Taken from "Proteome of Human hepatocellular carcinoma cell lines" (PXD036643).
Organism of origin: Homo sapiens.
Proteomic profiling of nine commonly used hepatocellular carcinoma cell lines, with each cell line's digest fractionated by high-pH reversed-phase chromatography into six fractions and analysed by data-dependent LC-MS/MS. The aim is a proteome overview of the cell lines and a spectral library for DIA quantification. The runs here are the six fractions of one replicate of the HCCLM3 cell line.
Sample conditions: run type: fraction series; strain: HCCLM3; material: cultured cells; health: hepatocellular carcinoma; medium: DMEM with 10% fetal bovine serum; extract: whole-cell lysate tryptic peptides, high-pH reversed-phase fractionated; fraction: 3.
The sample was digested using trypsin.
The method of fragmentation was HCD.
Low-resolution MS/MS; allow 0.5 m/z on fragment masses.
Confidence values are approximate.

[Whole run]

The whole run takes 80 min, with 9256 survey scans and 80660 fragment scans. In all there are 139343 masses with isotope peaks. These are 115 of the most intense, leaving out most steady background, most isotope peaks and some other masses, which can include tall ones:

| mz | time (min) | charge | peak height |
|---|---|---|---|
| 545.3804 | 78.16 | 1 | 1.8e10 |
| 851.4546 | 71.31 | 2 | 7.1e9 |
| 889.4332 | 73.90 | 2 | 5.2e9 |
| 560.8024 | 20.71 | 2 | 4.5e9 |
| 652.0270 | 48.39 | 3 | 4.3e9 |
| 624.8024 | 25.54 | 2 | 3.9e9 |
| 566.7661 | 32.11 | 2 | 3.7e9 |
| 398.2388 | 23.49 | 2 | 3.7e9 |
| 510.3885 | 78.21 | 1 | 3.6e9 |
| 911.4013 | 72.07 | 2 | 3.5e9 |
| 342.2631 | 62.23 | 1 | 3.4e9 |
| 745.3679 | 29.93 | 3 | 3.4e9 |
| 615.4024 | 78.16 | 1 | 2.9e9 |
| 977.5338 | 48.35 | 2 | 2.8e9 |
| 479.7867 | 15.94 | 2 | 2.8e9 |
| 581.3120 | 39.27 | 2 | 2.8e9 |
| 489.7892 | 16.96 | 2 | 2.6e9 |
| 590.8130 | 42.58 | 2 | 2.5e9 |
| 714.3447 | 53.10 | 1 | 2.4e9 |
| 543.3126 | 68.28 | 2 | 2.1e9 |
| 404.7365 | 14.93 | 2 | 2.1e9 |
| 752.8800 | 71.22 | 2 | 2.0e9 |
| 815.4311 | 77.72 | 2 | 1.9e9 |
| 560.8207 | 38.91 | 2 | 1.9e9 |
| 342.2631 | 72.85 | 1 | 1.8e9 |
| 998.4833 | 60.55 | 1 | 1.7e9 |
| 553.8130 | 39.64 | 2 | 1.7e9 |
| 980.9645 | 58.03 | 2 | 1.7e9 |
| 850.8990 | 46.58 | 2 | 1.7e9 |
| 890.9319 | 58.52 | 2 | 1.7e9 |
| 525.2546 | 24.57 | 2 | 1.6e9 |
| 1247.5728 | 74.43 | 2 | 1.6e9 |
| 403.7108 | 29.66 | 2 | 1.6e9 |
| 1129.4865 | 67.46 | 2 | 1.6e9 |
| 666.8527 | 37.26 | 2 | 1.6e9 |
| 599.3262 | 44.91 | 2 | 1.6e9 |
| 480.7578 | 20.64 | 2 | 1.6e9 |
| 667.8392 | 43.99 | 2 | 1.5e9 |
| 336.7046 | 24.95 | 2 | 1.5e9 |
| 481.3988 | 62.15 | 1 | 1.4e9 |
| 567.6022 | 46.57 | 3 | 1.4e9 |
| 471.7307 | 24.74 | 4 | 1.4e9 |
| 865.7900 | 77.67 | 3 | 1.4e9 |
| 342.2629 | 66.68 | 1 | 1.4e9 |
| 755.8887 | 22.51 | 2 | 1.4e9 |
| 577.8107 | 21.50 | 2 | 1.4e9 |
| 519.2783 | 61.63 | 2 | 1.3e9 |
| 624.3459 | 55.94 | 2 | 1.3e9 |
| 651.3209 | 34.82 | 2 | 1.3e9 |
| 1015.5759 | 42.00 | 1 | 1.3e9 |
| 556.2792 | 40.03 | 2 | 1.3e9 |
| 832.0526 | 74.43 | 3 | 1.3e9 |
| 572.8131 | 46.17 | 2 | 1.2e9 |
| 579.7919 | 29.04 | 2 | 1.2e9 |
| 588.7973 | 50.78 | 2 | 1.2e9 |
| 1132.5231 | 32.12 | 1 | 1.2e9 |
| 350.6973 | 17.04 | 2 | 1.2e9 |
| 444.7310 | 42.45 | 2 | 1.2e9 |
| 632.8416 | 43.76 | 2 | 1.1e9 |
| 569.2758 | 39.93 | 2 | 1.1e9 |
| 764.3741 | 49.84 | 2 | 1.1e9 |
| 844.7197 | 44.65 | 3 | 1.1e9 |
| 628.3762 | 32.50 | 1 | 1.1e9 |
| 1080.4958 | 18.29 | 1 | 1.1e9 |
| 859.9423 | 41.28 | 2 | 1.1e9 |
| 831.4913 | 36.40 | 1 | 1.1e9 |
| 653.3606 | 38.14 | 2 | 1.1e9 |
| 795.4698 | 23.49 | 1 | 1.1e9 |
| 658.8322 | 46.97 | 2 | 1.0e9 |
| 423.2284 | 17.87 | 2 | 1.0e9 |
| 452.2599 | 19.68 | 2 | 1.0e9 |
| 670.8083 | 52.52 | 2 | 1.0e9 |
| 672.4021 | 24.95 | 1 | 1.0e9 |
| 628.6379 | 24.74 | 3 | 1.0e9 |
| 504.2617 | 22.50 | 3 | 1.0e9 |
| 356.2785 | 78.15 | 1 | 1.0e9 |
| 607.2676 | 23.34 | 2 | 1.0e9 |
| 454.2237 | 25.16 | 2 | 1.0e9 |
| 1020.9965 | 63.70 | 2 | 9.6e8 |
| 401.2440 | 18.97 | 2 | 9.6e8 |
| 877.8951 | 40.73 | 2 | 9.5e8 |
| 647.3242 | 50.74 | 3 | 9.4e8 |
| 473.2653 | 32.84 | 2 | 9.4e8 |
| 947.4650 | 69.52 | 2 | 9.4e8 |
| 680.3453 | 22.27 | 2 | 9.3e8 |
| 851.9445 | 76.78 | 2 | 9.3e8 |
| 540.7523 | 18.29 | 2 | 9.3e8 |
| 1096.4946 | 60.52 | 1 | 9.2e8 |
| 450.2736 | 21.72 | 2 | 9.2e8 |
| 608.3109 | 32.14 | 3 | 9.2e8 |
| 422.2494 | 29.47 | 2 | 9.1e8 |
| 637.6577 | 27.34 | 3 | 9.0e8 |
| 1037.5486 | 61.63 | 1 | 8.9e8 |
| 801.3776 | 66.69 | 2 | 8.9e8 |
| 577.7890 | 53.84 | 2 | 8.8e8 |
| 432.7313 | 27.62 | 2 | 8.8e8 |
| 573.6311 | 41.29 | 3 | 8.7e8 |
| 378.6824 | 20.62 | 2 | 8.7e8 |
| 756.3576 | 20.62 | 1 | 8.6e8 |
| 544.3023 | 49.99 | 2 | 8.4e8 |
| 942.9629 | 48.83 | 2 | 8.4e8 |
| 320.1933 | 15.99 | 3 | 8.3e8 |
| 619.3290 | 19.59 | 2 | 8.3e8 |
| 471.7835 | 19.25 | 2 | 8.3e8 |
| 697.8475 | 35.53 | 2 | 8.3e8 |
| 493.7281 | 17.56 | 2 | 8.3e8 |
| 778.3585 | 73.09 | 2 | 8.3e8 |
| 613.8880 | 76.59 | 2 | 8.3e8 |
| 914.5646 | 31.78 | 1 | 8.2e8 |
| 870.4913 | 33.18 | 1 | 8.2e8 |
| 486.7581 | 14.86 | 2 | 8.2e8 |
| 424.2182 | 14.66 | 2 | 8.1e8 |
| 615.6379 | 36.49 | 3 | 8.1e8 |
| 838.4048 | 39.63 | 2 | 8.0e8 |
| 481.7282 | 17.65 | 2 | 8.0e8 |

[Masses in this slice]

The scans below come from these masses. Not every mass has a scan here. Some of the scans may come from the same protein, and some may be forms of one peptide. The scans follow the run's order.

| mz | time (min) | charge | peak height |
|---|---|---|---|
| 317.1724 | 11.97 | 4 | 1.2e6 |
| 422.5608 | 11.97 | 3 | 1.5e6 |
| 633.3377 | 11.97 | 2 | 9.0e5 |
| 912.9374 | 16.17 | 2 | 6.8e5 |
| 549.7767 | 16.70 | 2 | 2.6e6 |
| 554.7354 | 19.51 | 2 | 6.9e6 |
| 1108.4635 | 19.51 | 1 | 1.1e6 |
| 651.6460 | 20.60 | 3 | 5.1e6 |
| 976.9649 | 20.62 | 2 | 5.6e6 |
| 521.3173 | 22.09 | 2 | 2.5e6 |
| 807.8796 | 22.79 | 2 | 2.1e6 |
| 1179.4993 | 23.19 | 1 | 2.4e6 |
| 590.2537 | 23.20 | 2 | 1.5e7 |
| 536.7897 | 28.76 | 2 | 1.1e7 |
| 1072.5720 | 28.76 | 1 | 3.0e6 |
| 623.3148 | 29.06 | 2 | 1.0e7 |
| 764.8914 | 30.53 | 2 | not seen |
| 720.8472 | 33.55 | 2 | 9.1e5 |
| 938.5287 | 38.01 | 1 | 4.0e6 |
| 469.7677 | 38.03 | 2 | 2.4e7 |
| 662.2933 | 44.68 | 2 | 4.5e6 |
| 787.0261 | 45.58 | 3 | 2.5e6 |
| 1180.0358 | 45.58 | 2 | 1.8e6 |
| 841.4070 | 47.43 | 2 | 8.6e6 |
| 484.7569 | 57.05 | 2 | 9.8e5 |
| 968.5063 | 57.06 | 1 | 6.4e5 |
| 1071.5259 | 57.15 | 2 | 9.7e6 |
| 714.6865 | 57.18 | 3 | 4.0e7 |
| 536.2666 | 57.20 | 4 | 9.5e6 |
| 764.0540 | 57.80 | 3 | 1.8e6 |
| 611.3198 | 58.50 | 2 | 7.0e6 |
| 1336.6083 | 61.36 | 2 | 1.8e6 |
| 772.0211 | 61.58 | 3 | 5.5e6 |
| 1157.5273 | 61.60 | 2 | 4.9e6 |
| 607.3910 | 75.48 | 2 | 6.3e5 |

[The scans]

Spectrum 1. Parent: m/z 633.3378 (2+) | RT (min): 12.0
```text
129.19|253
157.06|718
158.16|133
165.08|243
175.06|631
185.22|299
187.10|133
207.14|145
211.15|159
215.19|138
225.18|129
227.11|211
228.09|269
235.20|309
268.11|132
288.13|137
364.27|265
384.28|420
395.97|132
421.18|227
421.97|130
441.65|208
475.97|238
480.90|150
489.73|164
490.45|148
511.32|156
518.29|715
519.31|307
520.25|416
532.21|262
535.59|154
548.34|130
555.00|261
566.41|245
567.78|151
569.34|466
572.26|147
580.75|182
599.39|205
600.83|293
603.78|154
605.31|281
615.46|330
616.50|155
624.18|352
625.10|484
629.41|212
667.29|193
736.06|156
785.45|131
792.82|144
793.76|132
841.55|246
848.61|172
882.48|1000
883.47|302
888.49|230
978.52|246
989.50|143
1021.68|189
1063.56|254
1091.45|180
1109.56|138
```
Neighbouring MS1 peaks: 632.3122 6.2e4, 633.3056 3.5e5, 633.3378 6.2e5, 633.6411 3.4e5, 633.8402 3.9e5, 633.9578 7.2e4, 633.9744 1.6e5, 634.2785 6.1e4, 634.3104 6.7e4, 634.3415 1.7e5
What each peak is: 175.06 -> y1 +R | 288.13 -> y2 +L | 599.39 -> y5 +SSH | 785.45 -> y7 +GE | 882.48 -> y8 +P | 228.09 -> b2 +VQ | 384.28 -> b3 +R | 667.29 -> b6 +PGE | 841.55 -> b8 +SS | 978.52 -> b9 +H | 1091.45 -> b10 +L | 157.06 -> y1-H2O | 211.15 -> b2-NH3 | 1063.56 -> a10 | 520.25 -> y9++ or b5-H2O | 624.18 -> precursor-H2O++ | 883.47 -> y8 iso1
Top candidate: VQRPGESSHLR (secure, 99%)

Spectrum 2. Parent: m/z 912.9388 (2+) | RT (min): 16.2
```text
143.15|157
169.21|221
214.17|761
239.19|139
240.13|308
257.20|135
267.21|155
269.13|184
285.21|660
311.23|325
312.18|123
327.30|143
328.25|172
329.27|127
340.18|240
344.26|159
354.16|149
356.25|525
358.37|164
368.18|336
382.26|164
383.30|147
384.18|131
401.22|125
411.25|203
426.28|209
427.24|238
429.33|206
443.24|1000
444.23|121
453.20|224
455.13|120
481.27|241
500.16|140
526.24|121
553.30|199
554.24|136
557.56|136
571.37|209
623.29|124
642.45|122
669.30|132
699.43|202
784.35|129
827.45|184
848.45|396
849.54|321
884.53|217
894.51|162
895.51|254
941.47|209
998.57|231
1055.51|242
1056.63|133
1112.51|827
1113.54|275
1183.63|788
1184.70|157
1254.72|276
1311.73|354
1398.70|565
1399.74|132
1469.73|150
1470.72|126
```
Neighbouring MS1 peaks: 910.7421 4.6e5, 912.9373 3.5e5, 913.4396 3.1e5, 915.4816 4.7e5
What each peak is: 443.24 -> y5 | 699.43 -> y9 | 1112.51 -> y16 | 1183.63 -> y17 +A | 1311.73 -> y19 +GA | 1398.70 -> y20 +S | 1469.73 -> y21 +A | 143.15 -> b2 +AA | 214.17 -> b3 +A | 285.21 -> b4 +A | 356.25 -> b5 +A | 427.24 -> b6 +A | 426.28 -> y5-NH3 | 267.21 -> b4-H2O | 553.30 -> b8-H2O | 257.20 -> a4 | 328.25 -> a5 or y4-H2O | 571.37 -> y7 or b8 | 642.45 -> y8 or b9 | 827.45 -> y11 or b12 | 884.53 -> y12 or b13 | 941.47 -> b14 or y13 | 998.57 -> y14 or b15 | 1055.51 -> b16 or y15 | 1254.72 -> y18 or b19 | 444.23 -> y5 iso1 | 1113.54 -> y16 iso1 | 1184.70 -> y17 iso1 | 1399.74 -> y20 iso1 | 1470.72 -> y21 iso1
Top candidate: AAAAAASGAAGGGGGGAGAGAPGGGR (secure, 99%)

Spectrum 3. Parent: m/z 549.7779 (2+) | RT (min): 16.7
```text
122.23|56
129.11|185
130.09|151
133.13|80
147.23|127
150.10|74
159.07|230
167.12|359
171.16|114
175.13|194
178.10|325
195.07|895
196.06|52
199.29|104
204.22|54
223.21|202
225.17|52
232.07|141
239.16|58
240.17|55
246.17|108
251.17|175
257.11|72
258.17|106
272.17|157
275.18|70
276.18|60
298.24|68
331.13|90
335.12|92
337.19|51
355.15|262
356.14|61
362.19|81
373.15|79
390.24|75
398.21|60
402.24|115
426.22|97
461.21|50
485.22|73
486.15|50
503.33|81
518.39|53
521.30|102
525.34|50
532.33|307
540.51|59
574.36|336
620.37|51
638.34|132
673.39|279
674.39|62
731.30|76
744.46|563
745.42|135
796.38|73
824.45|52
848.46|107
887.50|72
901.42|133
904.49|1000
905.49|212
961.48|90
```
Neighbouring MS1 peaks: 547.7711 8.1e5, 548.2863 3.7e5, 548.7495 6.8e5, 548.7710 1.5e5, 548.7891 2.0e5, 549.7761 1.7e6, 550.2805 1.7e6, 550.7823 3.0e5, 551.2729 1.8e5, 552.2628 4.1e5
What each peak is: 175.13 -> y1 +R | 276.18 -> y2 +T | 390.24 -> y3 +N | 503.33 -> y4 +I | 574.36 -> y5 +A | 673.39 -> y6 +V | 744.46 -> y7 +A | 904.49 -> y8 +C[Carbamidomethyl] | 521.30 -> y9++ +H | 195.07 -> b2 +GH | 355.15 -> b3 +C[Carbamidomethyl] | 426.22 -> b4 +A | 525.34 -> b5 +V | 258.17 -> y2-H2O | 485.22 -> y4-H2O | 887.50 -> y8-NH3 | 167.12 -> a2 | 398.21 -> a4 | 356.14 -> b3 iso1 | 674.39 -> y6 iso1 | 745.42 -> y7 iso1 | 905.49 -> y8 iso1
Top candidate: GHC[Carbamidomethyl]AVAINTR (secure, 99%)

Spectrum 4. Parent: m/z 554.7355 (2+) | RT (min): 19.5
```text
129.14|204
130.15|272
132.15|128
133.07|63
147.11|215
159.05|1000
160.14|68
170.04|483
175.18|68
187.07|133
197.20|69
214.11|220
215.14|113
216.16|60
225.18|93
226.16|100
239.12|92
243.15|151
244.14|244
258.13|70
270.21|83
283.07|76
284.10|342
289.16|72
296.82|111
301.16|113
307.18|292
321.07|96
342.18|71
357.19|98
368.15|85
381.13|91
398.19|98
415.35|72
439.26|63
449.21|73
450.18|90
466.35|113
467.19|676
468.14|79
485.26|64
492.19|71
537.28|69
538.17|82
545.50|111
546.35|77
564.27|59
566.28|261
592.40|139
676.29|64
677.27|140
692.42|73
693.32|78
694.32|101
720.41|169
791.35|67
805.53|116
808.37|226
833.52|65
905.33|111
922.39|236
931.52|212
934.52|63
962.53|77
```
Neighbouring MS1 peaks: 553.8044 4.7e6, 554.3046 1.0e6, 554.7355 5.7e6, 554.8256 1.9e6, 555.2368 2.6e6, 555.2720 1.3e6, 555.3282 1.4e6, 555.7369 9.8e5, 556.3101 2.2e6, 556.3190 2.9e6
What each peak is: 147.11 -> y1 +K | 307.18 -> y2 +C[Carbamidomethyl] | 467.19 -> y3 +C[Carbamidomethyl] | 566.28 -> y4 +V | 694.32 -> y5 +Q | 808.37 -> y6 +N | 922.39 -> y7 +N | 301.16 -> b2 +WN | 962.53 -> b7 | 129.14 -> y1-H2O | 130.15 -> y1-NH3 | 289.16 -> y2-H2O | 449.21 -> y3-H2O | 450.18 -> y3-NH3 | 676.29 -> y5-H2O | 677.27 -> y5-NH3 | 791.35 -> y6-NH3 | 283.07 -> b2-H2O | 284.10 -> b2-NH3 | 398.19 -> b3-NH3 | 468.14 -> y3 iso1
Top candidate: WNNQVC[Carbamidomethyl]C[Carbamidomethyl]K (secure, 99%)

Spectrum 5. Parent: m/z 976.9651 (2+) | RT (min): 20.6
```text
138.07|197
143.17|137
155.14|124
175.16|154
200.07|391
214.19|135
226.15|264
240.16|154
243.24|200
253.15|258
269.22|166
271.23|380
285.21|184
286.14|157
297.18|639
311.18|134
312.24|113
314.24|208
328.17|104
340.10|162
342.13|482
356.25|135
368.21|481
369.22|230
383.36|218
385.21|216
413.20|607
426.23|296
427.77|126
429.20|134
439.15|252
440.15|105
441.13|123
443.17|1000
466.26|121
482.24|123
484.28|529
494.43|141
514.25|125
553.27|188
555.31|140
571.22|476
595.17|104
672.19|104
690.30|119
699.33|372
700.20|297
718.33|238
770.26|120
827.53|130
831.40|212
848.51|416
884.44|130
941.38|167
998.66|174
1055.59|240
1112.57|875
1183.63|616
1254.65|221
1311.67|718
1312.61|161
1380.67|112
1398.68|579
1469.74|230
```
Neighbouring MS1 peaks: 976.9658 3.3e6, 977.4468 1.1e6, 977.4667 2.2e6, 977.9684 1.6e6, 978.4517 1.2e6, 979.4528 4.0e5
Against scan 2, the neutral mass is about 128.05 Da heavier. Recurring here: scan 2's y5, y16, y17, y19, y20 and y21. Shifted by that mass: that scan's b2 to 271.23 (b4 here), b3 to 342.13 (b5 here), b4 to 413.20 (b6 here), b5 to 484.28 (b7 here), b6 to 555.31 (b8 here).
What each peak is: 175.16 -> y1 +R | 443.17 -> y5 | 514.25 -> y6 +A | 571.22 -> y7 +G | 827.53 -> y11 | 884.44 -> y12 +G | 941.38 -> y13 +G | 998.66 -> y14 +G | 1055.59 -> y15 +G | 1112.57 -> y16 +G | 1183.63 -> y17 +A | 1311.67 -> y19 +GA | 1398.68 -> y20 +S | 1469.74 -> y21 +A | 200.07 -> b3 +GAA | 271.23 -> b4 +A | 342.13 -> b5 +A | 413.20 -> b6 +A | 484.28 -> b7 +A | 555.31 -> b8 +A | 214.19 -> y2-H2O | 328.17 -> y4-H2O | 426.23 -> y5-NH3 | 553.27 -> y7-H2O | 1380.67 -> y20-H2O | 253.15 -> b4-H2O | 466.26 -> b7-H2O | 243.24 -> a4 | 314.24 -> a5 | 385.21 -> a6 | 699.33 -> y9 or b10 | 1254.65 -> y18 or b19 | 1312.61 -> y19 iso1
Top candidate: GAAAAAAASGAAGGGGGGAGAGAPGGGR (secure, 99%)

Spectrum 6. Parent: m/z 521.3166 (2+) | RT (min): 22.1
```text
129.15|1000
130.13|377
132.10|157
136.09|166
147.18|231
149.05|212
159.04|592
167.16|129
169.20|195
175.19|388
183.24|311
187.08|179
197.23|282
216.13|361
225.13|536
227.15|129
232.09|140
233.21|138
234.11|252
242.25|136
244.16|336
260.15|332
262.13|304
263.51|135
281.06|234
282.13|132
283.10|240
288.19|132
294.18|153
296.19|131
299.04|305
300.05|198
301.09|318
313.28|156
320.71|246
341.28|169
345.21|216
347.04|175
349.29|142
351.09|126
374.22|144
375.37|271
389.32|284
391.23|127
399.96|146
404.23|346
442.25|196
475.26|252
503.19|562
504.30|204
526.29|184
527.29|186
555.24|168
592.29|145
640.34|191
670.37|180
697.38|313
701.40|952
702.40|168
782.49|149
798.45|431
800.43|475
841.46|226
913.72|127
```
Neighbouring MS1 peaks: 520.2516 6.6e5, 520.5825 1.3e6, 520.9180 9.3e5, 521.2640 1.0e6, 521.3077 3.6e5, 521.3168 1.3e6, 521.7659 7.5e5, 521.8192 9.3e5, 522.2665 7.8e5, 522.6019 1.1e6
What each peak is: 147.18 -> y1 +K | 260.15 -> y2 +L | 374.22 -> y3 +N | 475.26 -> y4 +T | 701.40 -> y6 +PE | 800.43 -> y7 +V | 242.25 -> b2 +KI | 341.28 -> b3 +V | 782.49 -> b7 | 129.15 -> y1-H2O | 225.13 -> b2-NH3 | 313.28 -> a3 | 702.40 -> y6 iso1
Top candidate: KIVPETNLK (secure, 99%)

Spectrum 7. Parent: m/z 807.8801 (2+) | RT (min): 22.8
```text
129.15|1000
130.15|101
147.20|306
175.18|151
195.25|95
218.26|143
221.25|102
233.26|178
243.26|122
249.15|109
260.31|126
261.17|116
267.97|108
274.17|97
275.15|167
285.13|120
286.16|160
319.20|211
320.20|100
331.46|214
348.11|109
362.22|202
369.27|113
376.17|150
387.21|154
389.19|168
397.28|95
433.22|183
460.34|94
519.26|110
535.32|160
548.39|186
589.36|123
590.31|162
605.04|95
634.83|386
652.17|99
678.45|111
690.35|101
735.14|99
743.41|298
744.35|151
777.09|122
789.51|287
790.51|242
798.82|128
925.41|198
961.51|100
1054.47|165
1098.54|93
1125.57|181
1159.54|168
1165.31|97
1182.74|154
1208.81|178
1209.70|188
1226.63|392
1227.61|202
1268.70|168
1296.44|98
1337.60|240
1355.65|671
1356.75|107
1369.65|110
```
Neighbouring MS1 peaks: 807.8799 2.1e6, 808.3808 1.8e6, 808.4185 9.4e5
What each peak is: 147.20 -> y1 +K | 218.26 -> y2 +A | 319.20 -> y3 +T | 789.51 -> y7 | 1054.47 -> y9 +E[Cation:Na]N | 1125.57 -> y10 +A | 1226.63 -> y11 +T | 1355.65 -> y12 +E | 678.45 -> y12++ | 260.31 -> b2 +MK | 389.19 -> b3 +E | 1159.54 -> b10 | 129.15 -> y1-H2O | 1337.60 -> y12-H2O | 1369.65 -> a12 | 798.82 -> precursor-H2O++ | 1227.61 -> y11 iso1 | 1356.75 -> y12 iso1
Top candidate: MKETAENYLGHTAK + a sodium ion in place of a proton (+21.982 Da) (site open) (probable, 90%)

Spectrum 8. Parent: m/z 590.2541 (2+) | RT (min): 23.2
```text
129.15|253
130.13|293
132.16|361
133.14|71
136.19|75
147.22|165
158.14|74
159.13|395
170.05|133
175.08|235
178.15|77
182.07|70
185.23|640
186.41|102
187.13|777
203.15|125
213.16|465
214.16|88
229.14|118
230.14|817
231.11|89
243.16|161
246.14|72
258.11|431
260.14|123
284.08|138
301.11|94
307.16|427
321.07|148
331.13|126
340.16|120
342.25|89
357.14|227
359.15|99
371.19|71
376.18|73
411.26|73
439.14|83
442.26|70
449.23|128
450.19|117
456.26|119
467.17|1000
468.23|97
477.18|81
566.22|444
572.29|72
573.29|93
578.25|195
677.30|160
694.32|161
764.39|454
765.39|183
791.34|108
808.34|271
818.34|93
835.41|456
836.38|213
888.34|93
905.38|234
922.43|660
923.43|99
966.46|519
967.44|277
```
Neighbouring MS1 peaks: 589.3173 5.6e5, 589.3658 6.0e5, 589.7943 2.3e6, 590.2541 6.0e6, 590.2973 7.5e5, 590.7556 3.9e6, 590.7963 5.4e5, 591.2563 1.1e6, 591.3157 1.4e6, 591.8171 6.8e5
Against scan 4, this peptide measures about 71.04 Da heavier. Recurring here: scan 4's y1, y2, y3, y4, y5, y6 and y7.
What each peak is: 147.22 -> y1 +K | 307.16 -> y2 +C[Carbamidomethyl] | 467.17 -> y3 +C[Carbamidomethyl] | 566.22 -> y4 +V | 694.32 -> y5 +Q | 808.34 -> y6 +N | 922.43 -> y7 +N | 258.11 -> b2 +AW | 129.15 -> y1-H2O | 130.13 -> y1-NH3 | 449.23 -> y3-H2O | 677.30 -> y5-NH3 | 791.34 -> y6-NH3 | 905.38 -> y7-NH3 | 230.14 -> a2 | 159.13 -> immonium W | 923.43 -> y7 iso1
Top candidate: AWNNQVC[Carbamidomethyl]C[Carbamidomethyl]K (secure, 99%)

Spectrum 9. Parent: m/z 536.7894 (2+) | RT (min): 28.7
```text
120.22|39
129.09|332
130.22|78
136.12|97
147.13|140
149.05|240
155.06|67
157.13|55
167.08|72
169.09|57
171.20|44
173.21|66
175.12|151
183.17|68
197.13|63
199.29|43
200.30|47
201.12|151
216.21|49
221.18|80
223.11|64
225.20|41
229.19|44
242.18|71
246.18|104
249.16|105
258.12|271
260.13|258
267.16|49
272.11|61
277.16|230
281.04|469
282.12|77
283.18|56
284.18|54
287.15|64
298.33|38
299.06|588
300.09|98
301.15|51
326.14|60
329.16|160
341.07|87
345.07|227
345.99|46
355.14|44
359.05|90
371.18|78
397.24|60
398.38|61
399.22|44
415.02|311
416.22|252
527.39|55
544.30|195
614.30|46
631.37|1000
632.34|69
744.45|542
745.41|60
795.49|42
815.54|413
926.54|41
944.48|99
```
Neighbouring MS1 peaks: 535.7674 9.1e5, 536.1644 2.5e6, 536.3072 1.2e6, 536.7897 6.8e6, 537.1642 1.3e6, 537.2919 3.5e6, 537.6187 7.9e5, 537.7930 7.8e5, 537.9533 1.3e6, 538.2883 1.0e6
What each peak is: 175.12 -> y1 +R | 246.18 -> y2 +A | 544.30 -> y5 +QAV | 631.37 -> y6 +S | 744.45 -> y7 +L | 815.54 -> y8 +A | 944.48 -> y9 +E | 129.09 -> b2 +GA | 258.12 -> b3 +E | 329.16 -> b4 +A | 157.13 -> y1-H2O | 229.19 -> y2-NH3 | 527.39 -> y5-NH3 | 614.30 -> y6-NH3 | 926.54 -> y9-H2O | 632.34 -> y6 iso1 | 745.41 -> y7 iso1
Top candidate: GAEALSQAVAR (secure, 99%)

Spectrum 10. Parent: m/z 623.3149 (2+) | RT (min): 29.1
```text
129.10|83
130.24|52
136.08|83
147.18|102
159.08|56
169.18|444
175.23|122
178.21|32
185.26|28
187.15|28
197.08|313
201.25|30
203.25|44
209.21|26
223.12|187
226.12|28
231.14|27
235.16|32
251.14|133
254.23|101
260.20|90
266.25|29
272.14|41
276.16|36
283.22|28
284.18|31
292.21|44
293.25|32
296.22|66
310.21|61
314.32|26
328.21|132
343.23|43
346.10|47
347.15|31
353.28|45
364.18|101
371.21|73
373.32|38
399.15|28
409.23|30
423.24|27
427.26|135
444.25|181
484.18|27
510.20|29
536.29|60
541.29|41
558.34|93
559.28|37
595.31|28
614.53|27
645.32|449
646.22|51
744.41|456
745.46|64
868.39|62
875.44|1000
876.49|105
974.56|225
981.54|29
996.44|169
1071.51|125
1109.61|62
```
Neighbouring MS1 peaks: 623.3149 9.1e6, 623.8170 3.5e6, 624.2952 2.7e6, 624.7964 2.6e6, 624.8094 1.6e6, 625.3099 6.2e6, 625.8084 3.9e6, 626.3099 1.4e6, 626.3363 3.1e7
What each peak is: 276.16 -> y2 +TR | 444.25 -> y4 +PA | 558.34 -> y5 +N | 645.32 -> y6 +S | 744.41 -> y7 +V | 875.44 -> y8 +M | 974.56 -> y9 +V | 536.29 -> y10++ +P | 272.14 -> b3 +SSP | 371.21 -> b4 +V | 427.26 -> y4-NH3 | 541.29 -> y5-NH3 | 254.23 -> b3-H2O | 353.28 -> b4-H2O | 484.18 -> b5-H2O | 147.18 -> a2 | 343.23 -> a4 | 175.23 -> y1 or b2 | 1071.51 -> b11 or y10 | 559.28 -> y5 iso1 | 646.22 -> y6 iso1 | 745.46 -> y7 iso1 | 876.49 -> y8 iso1
Top candidate: SSPVMVSNPATR (secure, 99%)

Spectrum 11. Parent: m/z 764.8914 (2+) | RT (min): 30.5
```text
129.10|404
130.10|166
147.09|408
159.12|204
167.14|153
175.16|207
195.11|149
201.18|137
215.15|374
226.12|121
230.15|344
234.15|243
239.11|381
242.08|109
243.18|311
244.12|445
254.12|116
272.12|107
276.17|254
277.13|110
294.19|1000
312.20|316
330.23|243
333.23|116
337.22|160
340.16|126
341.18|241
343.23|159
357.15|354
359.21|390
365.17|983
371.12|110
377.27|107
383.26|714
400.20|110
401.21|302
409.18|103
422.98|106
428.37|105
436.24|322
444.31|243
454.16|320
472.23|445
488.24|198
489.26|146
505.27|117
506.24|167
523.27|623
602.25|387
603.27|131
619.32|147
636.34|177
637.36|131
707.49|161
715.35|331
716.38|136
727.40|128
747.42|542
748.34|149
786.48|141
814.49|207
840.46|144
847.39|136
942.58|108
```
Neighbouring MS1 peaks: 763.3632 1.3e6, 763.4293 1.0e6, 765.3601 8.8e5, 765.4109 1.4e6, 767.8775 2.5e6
What each peak is: 147.09 -> y1 +K | 234.15 -> y2 +S | 333.23 -> y3 +V | 239.11 -> b2 +TH | 340.16 -> b3 +T | 727.40 -> b6 +C[Carbamidomethyl]QV | 840.46 -> b7 +I | 129.10 -> y1-H2O | 312.20 -> a3
Top candidate: THTC[Carbamidomethyl]QVIIENVSK (probable, 90%) or SLAAGVWEYPPNPK (outside chance, 5%)
More than one sequence is compatible with the scan.

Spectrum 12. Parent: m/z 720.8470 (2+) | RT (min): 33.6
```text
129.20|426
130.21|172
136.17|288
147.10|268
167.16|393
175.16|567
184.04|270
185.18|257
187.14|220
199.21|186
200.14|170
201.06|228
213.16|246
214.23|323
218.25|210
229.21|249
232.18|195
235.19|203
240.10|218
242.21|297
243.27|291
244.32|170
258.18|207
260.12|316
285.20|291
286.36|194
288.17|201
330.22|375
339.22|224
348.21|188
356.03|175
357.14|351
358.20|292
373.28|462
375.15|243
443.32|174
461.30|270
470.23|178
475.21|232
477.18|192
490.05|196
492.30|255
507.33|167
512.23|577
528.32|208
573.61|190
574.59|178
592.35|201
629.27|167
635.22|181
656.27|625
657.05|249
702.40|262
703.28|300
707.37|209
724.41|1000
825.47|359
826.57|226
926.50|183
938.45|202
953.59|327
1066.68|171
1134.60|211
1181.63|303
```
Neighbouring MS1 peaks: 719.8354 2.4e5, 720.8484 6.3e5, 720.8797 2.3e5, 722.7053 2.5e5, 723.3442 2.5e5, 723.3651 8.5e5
What each peak is: 175.16 -> y1 +R | 288.17 -> y2 +L | 512.23 -> y4 +SH | 724.41 -> y6 +PD | 825.47 -> y7 +T | 953.59 -> y8 +Q | 1066.68 -> y9 +L | 1181.63 -> y10 +D | 260.12 -> b2 +QM | 375.15 -> b3 +D | 707.37 -> y6-NH3 | 242.21 -> b2-H2O | 357.14 -> b3-H2O | 470.23 -> b4-H2O | 232.18 -> a2 | 826.57 -> y7 iso1
Top candidate: QMDLQTPDSHLR (secure, 99%)

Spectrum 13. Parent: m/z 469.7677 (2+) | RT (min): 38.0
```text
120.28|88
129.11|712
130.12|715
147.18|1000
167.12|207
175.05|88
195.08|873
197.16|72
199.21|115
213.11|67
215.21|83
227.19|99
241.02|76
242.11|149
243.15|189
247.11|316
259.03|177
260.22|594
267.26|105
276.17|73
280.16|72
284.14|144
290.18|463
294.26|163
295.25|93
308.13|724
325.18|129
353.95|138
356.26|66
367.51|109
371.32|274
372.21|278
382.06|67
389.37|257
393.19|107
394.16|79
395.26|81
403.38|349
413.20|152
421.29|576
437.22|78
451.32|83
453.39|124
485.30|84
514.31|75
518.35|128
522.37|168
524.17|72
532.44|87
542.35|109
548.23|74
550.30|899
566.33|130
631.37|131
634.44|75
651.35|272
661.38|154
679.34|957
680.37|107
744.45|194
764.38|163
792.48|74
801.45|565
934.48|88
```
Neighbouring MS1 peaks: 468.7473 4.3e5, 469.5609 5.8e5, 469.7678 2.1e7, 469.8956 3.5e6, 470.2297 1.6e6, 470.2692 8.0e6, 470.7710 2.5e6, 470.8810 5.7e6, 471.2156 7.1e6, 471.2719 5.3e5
What each peak is: 147.18 -> y1 +K | 260.22 -> y2 +L | 389.37 -> y3 +E | 518.35 -> y4 +E | 631.37 -> y5 +L | 744.45 -> y6 +L | 801.45 -> y7 +G | 195.08 -> b2 +HG | 308.13 -> b3 +L | 421.29 -> b4 +L | 550.30 -> b5 +E | 679.34 -> b6 +E | 792.48 -> b7 +L | 129.11 -> y1-H2O | 130.12 -> y1-NH3 | 242.11 -> y2-H2O | 243.15 -> y2-NH3 | 372.21 -> y3-NH3 | 290.18 -> b3-H2O | 661.38 -> b6-H2O | 167.12 -> a2 | 280.16 -> a3 | 651.35 -> a6 | 680.37 -> b6 iso1
Top candidate: HGLLEELK (secure, 99%)

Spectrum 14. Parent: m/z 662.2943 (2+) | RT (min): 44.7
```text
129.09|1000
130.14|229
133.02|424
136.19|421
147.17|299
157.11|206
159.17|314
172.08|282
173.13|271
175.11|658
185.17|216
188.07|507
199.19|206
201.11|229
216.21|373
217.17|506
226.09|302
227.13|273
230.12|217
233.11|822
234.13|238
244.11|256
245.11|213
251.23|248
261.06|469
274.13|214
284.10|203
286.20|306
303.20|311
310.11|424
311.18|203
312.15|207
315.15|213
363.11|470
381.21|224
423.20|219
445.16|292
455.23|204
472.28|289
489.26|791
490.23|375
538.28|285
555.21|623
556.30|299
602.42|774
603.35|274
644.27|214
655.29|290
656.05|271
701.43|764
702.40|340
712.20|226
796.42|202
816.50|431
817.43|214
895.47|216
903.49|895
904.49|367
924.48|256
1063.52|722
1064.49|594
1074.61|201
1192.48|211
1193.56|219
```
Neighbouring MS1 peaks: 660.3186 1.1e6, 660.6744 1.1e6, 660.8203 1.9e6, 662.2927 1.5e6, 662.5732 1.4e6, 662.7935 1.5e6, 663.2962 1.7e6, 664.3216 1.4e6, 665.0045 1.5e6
What each peak is: 175.11 -> y1 +R | 303.20 -> y2 +Q | 489.26 -> y3 +W | 602.42 -> y4 +I | 701.43 -> y5 +V | 816.50 -> y6 +D | 903.49 -> y7 +S | 1063.52 -> y8 +C[Carbamidomethyl] | 1192.48 -> y9 +E | 261.06 -> b2 +ME | 157.11 -> y1-H2O | 472.28 -> y3-NH3 | 244.11 -> b2-NH3 | 233.11 -> a2 | 159.17 -> immonium W | 603.35 -> y4 iso1 | 702.40 -> y5 iso1 | 817.43 -> y6 iso1 | 904.49 -> y7 iso1 | 1064.49 -> y8 iso1
Top candidate: MEC[Carbamidomethyl]SDVIWQR (secure, 99%)

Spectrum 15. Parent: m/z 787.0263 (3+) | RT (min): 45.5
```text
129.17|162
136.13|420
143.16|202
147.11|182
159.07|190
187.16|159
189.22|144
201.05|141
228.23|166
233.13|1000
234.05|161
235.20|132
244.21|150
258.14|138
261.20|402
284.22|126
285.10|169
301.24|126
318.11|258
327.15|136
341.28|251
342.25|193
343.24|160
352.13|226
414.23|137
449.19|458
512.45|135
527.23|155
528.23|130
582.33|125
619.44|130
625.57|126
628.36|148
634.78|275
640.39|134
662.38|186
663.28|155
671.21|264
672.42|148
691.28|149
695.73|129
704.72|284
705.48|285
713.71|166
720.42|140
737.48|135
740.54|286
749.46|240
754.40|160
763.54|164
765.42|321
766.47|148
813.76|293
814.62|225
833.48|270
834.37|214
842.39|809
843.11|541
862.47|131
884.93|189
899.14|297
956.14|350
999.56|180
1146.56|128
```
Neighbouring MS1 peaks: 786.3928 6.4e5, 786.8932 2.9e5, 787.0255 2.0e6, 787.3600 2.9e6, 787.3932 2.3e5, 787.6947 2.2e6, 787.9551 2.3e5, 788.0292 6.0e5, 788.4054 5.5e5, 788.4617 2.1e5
What each peak is: 189.22 -> y2 +GL | 352.13 -> y3 +Y | 449.19 -> y4 +P | 159.07 -> b2 +TG | 628.36 -> b8 | 765.42 -> b9 +H | 999.56 -> b11 +PH | 634.78 -> b14++ +GPD | 713.71 -> b16++ +AS | 813.76 -> b18++ +AE | 842.39 -> b19++ +G | 899.14 -> b20++ +L | 956.14 -> b21++ +N | 285.10 -> b4-H2O | 833.48 -> b19-H2O++ | 740.54 -> b17-H2O++ or y15-H2O++ | 749.46 -> b17++ or y15++ | 862.47 -> y8 or b10 | 136.13 -> immonium Y | 766.47 -> b9 iso1
Top candidate: TGSGGPGNHPHGPDASAEGLNPYGL (secure, 99%)

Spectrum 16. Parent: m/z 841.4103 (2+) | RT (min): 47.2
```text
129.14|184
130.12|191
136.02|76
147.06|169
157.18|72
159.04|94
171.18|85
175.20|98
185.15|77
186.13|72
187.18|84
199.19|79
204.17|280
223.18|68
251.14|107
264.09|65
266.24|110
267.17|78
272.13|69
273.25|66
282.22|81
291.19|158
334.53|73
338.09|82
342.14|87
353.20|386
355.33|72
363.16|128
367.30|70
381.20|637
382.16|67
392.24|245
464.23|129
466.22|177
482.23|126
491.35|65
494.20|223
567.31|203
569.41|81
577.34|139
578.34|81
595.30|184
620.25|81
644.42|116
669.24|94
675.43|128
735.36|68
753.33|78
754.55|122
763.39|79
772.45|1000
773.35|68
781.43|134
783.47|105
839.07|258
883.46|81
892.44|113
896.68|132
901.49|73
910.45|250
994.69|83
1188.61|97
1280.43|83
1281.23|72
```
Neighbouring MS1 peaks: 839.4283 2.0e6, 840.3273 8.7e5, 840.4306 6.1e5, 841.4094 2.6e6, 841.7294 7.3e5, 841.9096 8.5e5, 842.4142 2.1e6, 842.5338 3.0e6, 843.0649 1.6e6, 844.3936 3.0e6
What each peak is: 147.06 -> y1 +K | 204.17 -> y2 +G | 291.19 -> y3 +S | 392.24 -> y4 +T | 491.35 -> y5 +V | 578.34 -> y6 +S | 675.43 -> y7 +P | 772.45 -> y8 +P | 901.49 -> y9 +E | 1188.61 -> y11 +TW | 381.20 -> b4 | 494.20 -> b5 +L | 595.30 -> b6 +T | 781.43 -> b7 +W | 910.45 -> b8 +E | 129.14 -> y1-H2O | 130.12 -> y1-NH3 | 187.18 -> y2-NH3 | 883.46 -> y9-H2O | 363.16 -> b4-H2O | 577.34 -> b6-H2O | 763.39 -> b7-H2O | 892.44 -> b8-H2O | 353.20 -> a4 | 466.22 -> a5 | 567.31 -> a6 | 753.33 -> a7 | 159.04 -> immonium W | 382.16 -> b4 iso1 | 773.35 -> y8 iso1
Top candidate: DGAHLTWEPPSVTSGK (secure, 99%)

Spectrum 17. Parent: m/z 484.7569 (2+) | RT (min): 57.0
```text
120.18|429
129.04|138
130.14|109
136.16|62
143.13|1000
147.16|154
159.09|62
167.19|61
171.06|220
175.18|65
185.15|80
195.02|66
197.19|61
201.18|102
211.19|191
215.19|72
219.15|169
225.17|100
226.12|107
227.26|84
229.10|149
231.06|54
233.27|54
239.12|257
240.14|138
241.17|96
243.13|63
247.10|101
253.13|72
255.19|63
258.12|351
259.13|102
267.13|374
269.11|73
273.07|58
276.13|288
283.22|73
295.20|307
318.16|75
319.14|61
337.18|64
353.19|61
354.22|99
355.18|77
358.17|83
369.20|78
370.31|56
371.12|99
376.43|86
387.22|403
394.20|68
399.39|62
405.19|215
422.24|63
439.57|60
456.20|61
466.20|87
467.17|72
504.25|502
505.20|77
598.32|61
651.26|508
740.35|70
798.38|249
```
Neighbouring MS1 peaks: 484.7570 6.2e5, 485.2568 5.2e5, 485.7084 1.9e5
What each peak is: 147.16 -> y1 +K | 276.13 -> y2 +E | 405.19 -> y3 +E | 504.25 -> y4 +V | 651.26 -> y5 +F | 798.38 -> y6 +F | 456.20 -> y7++ +L | 171.06 -> b2 +GL | 318.16 -> b3 +F | 129.04 -> y1-H2O | 258.12 -> y2-H2O | 387.22 -> y3-H2O | 143.13 -> a2 | 120.18 -> immonium F | 505.20 -> y4 iso1
Top candidate: GLFFVEEK (secure, 99%)

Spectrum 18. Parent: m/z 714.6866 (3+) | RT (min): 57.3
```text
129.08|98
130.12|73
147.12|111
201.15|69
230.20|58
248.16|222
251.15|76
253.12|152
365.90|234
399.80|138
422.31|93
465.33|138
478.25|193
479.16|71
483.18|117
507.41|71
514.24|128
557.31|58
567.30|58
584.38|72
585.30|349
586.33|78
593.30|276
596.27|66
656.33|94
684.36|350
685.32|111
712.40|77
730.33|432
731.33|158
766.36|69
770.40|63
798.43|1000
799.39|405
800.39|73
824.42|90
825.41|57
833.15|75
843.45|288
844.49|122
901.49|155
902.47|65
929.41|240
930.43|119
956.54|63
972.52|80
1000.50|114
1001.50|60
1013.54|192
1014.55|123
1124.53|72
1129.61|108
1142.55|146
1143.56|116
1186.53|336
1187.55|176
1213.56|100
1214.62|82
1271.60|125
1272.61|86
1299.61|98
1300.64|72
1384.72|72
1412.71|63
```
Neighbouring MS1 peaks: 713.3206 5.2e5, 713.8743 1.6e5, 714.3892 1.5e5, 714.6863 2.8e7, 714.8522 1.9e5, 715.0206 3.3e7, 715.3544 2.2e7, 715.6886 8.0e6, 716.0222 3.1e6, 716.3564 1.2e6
What each peak is: 147.12 -> y1 +K | 248.16 -> y2 +T | 478.25 -> y4 +TE | 593.30 -> y5 +D | 730.33 -> y6 +H | 365.90 -> y6++ | 843.45 -> y7 +I | 422.31 -> y7++ | 956.54 -> y8 +I | 1013.54 -> y9 +G | 507.41 -> y9++ | 1142.55 -> y10 +E | 1213.56 -> y11 +A | 514.24 -> b4 | 585.30 -> b5 +A | 684.36 -> b6 +V | 798.43 -> b7 +N | 399.80 -> b7++ | 929.41 -> b8 +M | 465.33 -> b8++ | 1000.50 -> b9 +A | 1129.61 -> b10 +E | 1186.53 -> b11 +G | 1299.61 -> b12 +I | 1412.71 -> b13 +I | 833.15 -> b15++ +HD | 129.08 -> y1-H2O | 230.20 -> y2-H2O | 712.40 -> y6-H2O | 1124.53 -> y10-H2O | 567.30 -> b5-H2O | 766.36 -> b14-H2O++ | 557.31 -> a5 | 656.33 -> a6 | 901.49 -> a8 | 479.16 -> y4 iso1 | 586.33 -> b5 iso1 | 685.32 -> b6 iso1 | 731.33 -> y6 iso1 | 799.39 -> b7 iso1 | 844.49 -> y7 iso1 | 930.43 -> b8 iso1 | 1001.50 -> b9 iso1 | 1014.55 -> y9 iso1 | 1143.56 -> y10 iso1 | 1187.55 -> b11 iso1 | 1214.62 -> y11 iso1 | 1300.64 -> b12 iso1
Top candidate: ERVEAVNMAEGIIHDTETK (secure, 98%)

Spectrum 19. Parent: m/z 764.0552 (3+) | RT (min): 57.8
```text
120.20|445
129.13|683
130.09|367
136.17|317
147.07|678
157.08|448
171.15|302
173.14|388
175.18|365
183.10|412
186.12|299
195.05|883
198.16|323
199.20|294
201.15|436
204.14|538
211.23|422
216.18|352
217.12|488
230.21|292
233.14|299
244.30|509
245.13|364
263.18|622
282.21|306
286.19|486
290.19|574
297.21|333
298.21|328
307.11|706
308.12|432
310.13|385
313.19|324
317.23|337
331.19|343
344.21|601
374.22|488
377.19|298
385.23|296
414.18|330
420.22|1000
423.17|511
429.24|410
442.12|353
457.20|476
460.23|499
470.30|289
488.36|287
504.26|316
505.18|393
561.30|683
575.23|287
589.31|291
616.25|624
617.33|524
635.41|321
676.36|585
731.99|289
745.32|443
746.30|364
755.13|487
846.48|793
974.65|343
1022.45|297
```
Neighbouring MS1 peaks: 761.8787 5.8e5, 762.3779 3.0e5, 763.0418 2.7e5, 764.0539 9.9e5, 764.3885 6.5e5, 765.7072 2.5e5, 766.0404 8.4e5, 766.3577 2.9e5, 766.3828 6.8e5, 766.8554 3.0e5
What each peak is: 147.07 -> y1 +K | 204.14 -> y2 +G | 317.23 -> y3 +L | 374.22 -> y4 +G | 589.31 -> y6 +QS | 745.32 -> y8 +VG | 230.21 -> b2 +KT | 377.19 -> b3 +M[Oxidation] | 505.18 -> b4 +K | 186.12 -> y2-H2O | 731.99 -> y14-H2O++ | 1022.45 -> y19-NH3++ or y19-H2O++ | 120.20 -> immonium F
Top candidate: KTM[Oxidation]KTGFDFNIM[Oxidation]VVGQSGLGK (secure, 99%)

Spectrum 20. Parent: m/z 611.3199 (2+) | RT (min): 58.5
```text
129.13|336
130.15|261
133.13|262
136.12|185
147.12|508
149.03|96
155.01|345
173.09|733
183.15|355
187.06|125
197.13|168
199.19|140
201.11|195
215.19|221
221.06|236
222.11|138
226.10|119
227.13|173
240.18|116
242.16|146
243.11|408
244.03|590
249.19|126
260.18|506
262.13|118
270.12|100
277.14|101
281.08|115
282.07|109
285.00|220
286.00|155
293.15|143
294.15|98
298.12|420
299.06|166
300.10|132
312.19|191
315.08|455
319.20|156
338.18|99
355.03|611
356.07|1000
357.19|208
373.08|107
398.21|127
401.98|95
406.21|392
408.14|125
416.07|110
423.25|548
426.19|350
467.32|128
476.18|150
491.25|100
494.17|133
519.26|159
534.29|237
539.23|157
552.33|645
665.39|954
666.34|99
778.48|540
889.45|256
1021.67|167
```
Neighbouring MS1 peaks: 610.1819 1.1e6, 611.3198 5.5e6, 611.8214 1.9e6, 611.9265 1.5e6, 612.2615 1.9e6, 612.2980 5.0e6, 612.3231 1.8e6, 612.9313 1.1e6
What each peak is: 147.12 -> y1 +K | 260.18 -> y2 +L | 423.25 -> y3 +Y | 552.33 -> y4 +E | 665.39 -> y5 +I | 778.48 -> y6 +I | 1021.67 -> y8 +DQ | 201.11 -> b2 +EA | 129.13 -> y1-H2O | 242.16 -> y2-H2O | 406.21 -> y3-NH3 | 534.29 -> y4-H2O | 183.15 -> b2-H2O | 298.12 -> b3-H2O | 426.19 -> b4-H2O | 539.23 -> b5-H2O | 173.09 -> a2 | 136.12 -> immonium Y | 666.34 -> y5 iso1
Top candidate: EADQIIEYLK (secure, 99%)

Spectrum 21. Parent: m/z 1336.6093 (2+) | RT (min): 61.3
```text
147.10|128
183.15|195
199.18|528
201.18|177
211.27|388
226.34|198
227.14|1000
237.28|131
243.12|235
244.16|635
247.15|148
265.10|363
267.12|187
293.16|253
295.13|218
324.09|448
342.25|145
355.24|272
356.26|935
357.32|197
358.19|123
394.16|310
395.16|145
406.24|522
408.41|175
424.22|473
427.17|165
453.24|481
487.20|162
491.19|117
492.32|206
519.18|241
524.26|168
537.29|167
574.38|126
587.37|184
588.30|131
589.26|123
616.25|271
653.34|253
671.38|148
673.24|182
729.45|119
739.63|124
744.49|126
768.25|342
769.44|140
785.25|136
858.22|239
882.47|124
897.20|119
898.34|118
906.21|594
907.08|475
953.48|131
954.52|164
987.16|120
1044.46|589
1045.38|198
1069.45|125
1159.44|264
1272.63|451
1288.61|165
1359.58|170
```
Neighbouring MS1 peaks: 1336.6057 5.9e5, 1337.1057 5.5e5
What each peak is: -
Top candidate: none found

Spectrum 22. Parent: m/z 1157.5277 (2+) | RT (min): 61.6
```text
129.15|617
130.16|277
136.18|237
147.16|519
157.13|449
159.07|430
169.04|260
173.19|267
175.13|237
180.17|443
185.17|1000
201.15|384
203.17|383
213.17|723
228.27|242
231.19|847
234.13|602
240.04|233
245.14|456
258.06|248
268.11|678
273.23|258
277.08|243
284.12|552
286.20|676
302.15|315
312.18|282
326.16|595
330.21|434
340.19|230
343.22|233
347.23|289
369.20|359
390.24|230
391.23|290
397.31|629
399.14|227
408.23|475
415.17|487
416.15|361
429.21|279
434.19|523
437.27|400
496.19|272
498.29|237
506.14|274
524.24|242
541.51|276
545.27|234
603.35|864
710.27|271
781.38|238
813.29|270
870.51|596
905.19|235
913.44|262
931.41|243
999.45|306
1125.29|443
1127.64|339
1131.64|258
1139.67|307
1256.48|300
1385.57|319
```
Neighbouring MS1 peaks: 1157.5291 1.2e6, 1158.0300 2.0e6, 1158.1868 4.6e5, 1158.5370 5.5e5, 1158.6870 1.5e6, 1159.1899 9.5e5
What each peak is: 147.16 -> y1 +K | 234.13 -> y2 +S | 347.23 -> y3 +L | 434.19 -> y4 +S | 710.27 -> y6 +FE | 870.51 -> y7 +C[Carbamidomethyl] | 999.45 -> y8 +E | 1127.64 -> y9 +K | 1256.48 -> y10 +E | 1385.57 -> y11 +E | 185.17 -> b2 +LA | 286.20 -> b3 +T | 415.17 -> b4 +E | 129.15 -> y1-H2O | 545.27 -> y5-H2O | 268.11 -> b3-H2O | 397.31 -> b4-H2O | 496.19 -> b5-H2O | 157.13 -> a2 | 258.06 -> a3 | 159.07 -> immonium W
Top candidate: LATEVNWDEEKEC[Carbamidomethyl]FESLSK (secure, 99%)

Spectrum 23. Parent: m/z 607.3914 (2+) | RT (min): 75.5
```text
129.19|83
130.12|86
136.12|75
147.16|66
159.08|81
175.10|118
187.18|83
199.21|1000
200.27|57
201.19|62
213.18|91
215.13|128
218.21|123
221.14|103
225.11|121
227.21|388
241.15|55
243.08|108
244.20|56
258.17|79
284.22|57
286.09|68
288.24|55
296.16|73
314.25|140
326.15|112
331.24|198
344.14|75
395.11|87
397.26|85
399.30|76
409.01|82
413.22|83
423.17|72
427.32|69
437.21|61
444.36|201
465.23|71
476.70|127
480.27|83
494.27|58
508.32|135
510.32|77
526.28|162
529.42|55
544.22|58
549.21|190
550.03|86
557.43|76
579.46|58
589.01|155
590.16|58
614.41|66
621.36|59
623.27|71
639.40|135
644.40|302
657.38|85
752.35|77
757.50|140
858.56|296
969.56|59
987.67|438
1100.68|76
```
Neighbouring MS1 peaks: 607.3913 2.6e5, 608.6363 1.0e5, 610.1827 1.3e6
What each peak is: 147.16 -> y1 +K | 218.21 -> y2 +A | 331.24 -> y3 +L | 444.36 -> y4 +L | 557.43 -> y5 +L | 644.40 -> y6 +S | 757.50 -> y7 +L | 858.56 -> y8 +T | 987.67 -> y9 +E | 494.27 -> y9++ | 1100.68 -> y10 +L | 227.21 -> b2 +LL | 657.38 -> b6 | 129.19 -> y1-H2O | 130.12 -> y1-NH3 | 201.19 -> y2-NH3 | 314.25 -> y3-NH3 | 427.32 -> y4-NH3 | 969.56 -> y9-H2O | 639.40 -> b6-H2O | 199.21 -> a2
Top candidate: LLETLSLLLAK (secure, 99%)

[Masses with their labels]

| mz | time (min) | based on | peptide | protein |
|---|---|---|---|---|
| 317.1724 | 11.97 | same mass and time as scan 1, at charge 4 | VQRPGESSHLR | SBF1 |
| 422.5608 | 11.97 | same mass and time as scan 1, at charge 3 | VQRPGESSHLR | SBF1 |
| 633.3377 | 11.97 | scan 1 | VQRPGESSHLR | SBF1 |
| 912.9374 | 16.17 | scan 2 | AAAAAASGAAGGGGGGAGAGAPGGGR | INTS3 |
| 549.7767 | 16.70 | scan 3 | GHC[Carbamidomethyl]AVAINTR | HCFC1 |
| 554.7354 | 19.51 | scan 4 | WNNQVC[Carbamidomethyl]C[Carbamidomethyl]K | HCFC1 |
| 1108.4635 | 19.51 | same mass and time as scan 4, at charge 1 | WNNQVC[Carbamidomethyl]C[Carbamidomethyl]K | HCFC1 |
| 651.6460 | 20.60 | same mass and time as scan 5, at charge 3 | GAAAAAAASGAAGGGGGGAGAGAPGGGR | INTS3 |
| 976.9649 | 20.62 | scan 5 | GAAAAAAASGAAGGGGGGAGAGAPGGGR | INTS3 |
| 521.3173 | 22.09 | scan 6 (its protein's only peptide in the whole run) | KIVPETNLK | DIPK1A (rests on one peptide) |
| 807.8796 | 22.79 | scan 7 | MKETAENYLGHTAK and a sodium ion in place of a proton (+21.982 Da), position not fixed by the fragments | HSPA9 |
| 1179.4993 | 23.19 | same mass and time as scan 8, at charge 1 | AWNNQVC[Carbamidomethyl]C[Carbamidomethyl]K | HCFC1 |
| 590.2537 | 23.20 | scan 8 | AWNNQVC[Carbamidomethyl]C[Carbamidomethyl]K | HCFC1 |
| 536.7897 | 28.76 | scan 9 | GAEALSQAVAR | GCN1 |
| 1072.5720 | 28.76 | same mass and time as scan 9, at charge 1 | GAEALSQAVAR | GCN1 |
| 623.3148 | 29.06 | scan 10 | SSPVMVSNPATR | HCFC1 |
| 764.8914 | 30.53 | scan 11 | THTC[Carbamidomethyl]QVIIENVSK | ZNF280C |
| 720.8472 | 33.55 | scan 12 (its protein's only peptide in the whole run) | QMDLQTPDSHLR | PLEKHO1 (rests on one peptide) |
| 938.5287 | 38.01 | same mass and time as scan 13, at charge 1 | HGLLEELK | GCN1 |
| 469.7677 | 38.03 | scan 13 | HGLLEELK | GCN1 |
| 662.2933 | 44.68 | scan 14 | MEC[Carbamidomethyl]SDVIWQR | LANCL2 |
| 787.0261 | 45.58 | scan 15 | TGSGGPGNHPHGPDASAEGLNPYGL | FERMT3 |
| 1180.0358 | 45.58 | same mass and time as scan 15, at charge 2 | TGSGGPGNHPHGPDASAEGLNPYGL | FERMT3 |
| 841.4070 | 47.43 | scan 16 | DGAHLTWEPPSVTSGK | HCFC1 |
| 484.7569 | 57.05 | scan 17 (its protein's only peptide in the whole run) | GLFFVEEK | PRR5L (rests on one peptide) |
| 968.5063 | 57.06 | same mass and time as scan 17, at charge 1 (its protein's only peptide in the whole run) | GLFFVEEK | PRR5L (rests on one peptide) |
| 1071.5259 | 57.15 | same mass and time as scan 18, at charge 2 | ERVEAVNMAEGIIHDTETK | HSPA9 |
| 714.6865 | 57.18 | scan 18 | ERVEAVNMAEGIIHDTETK | HSPA9 |
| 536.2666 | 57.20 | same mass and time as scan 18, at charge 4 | ERVEAVNMAEGIIHDTETK | HSPA9 |
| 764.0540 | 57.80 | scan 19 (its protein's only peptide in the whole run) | KTM[Oxidation]KTGFDFNIM[Oxidation]VVGQSGLGK | SEPTIN3 (rests on one peptide) |
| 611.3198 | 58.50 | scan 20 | EADQIIEYLK | AIMP1 |
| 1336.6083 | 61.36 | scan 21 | unassigned | - |
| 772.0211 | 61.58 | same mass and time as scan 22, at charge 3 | LATEVNWDEEKEC[Carbamidomethyl]FESLSK | MLH1 |
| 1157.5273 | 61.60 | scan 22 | LATEVNWDEEKEC[Carbamidomethyl]FESLSK | MLH1 |
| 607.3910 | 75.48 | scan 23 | LLETLSLLLAK | GCN1 |

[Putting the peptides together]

- Scans 2 and 5: 2 peptides of Integrator complex subunit 3 (INTS3, Q68E01). These scans cover residues 8-35 of its 1043 residues.
- Scans 3, 4, 8, 10 and 16: 5 peptides of Host cell factor 1 (HCFC1, P51610). These scans cover residues 324-333, 346-354, 597-608 and 1904-1919 of its 2035 residues.
- Scans 7 and 18: 2 peptides of Stress-70 protein, mitochondrial (HSPA9, P38646). These scans cover residues 174-187 and 577-595 of its 679 residues.
- Scans 9, 13 and 23: 3 peptides of Stalled ribosome sensor GCN1 (GCN1, Q92616). These scans cover residues 602-609, 1179-1189 and 2326-2336 of its 2671 residues.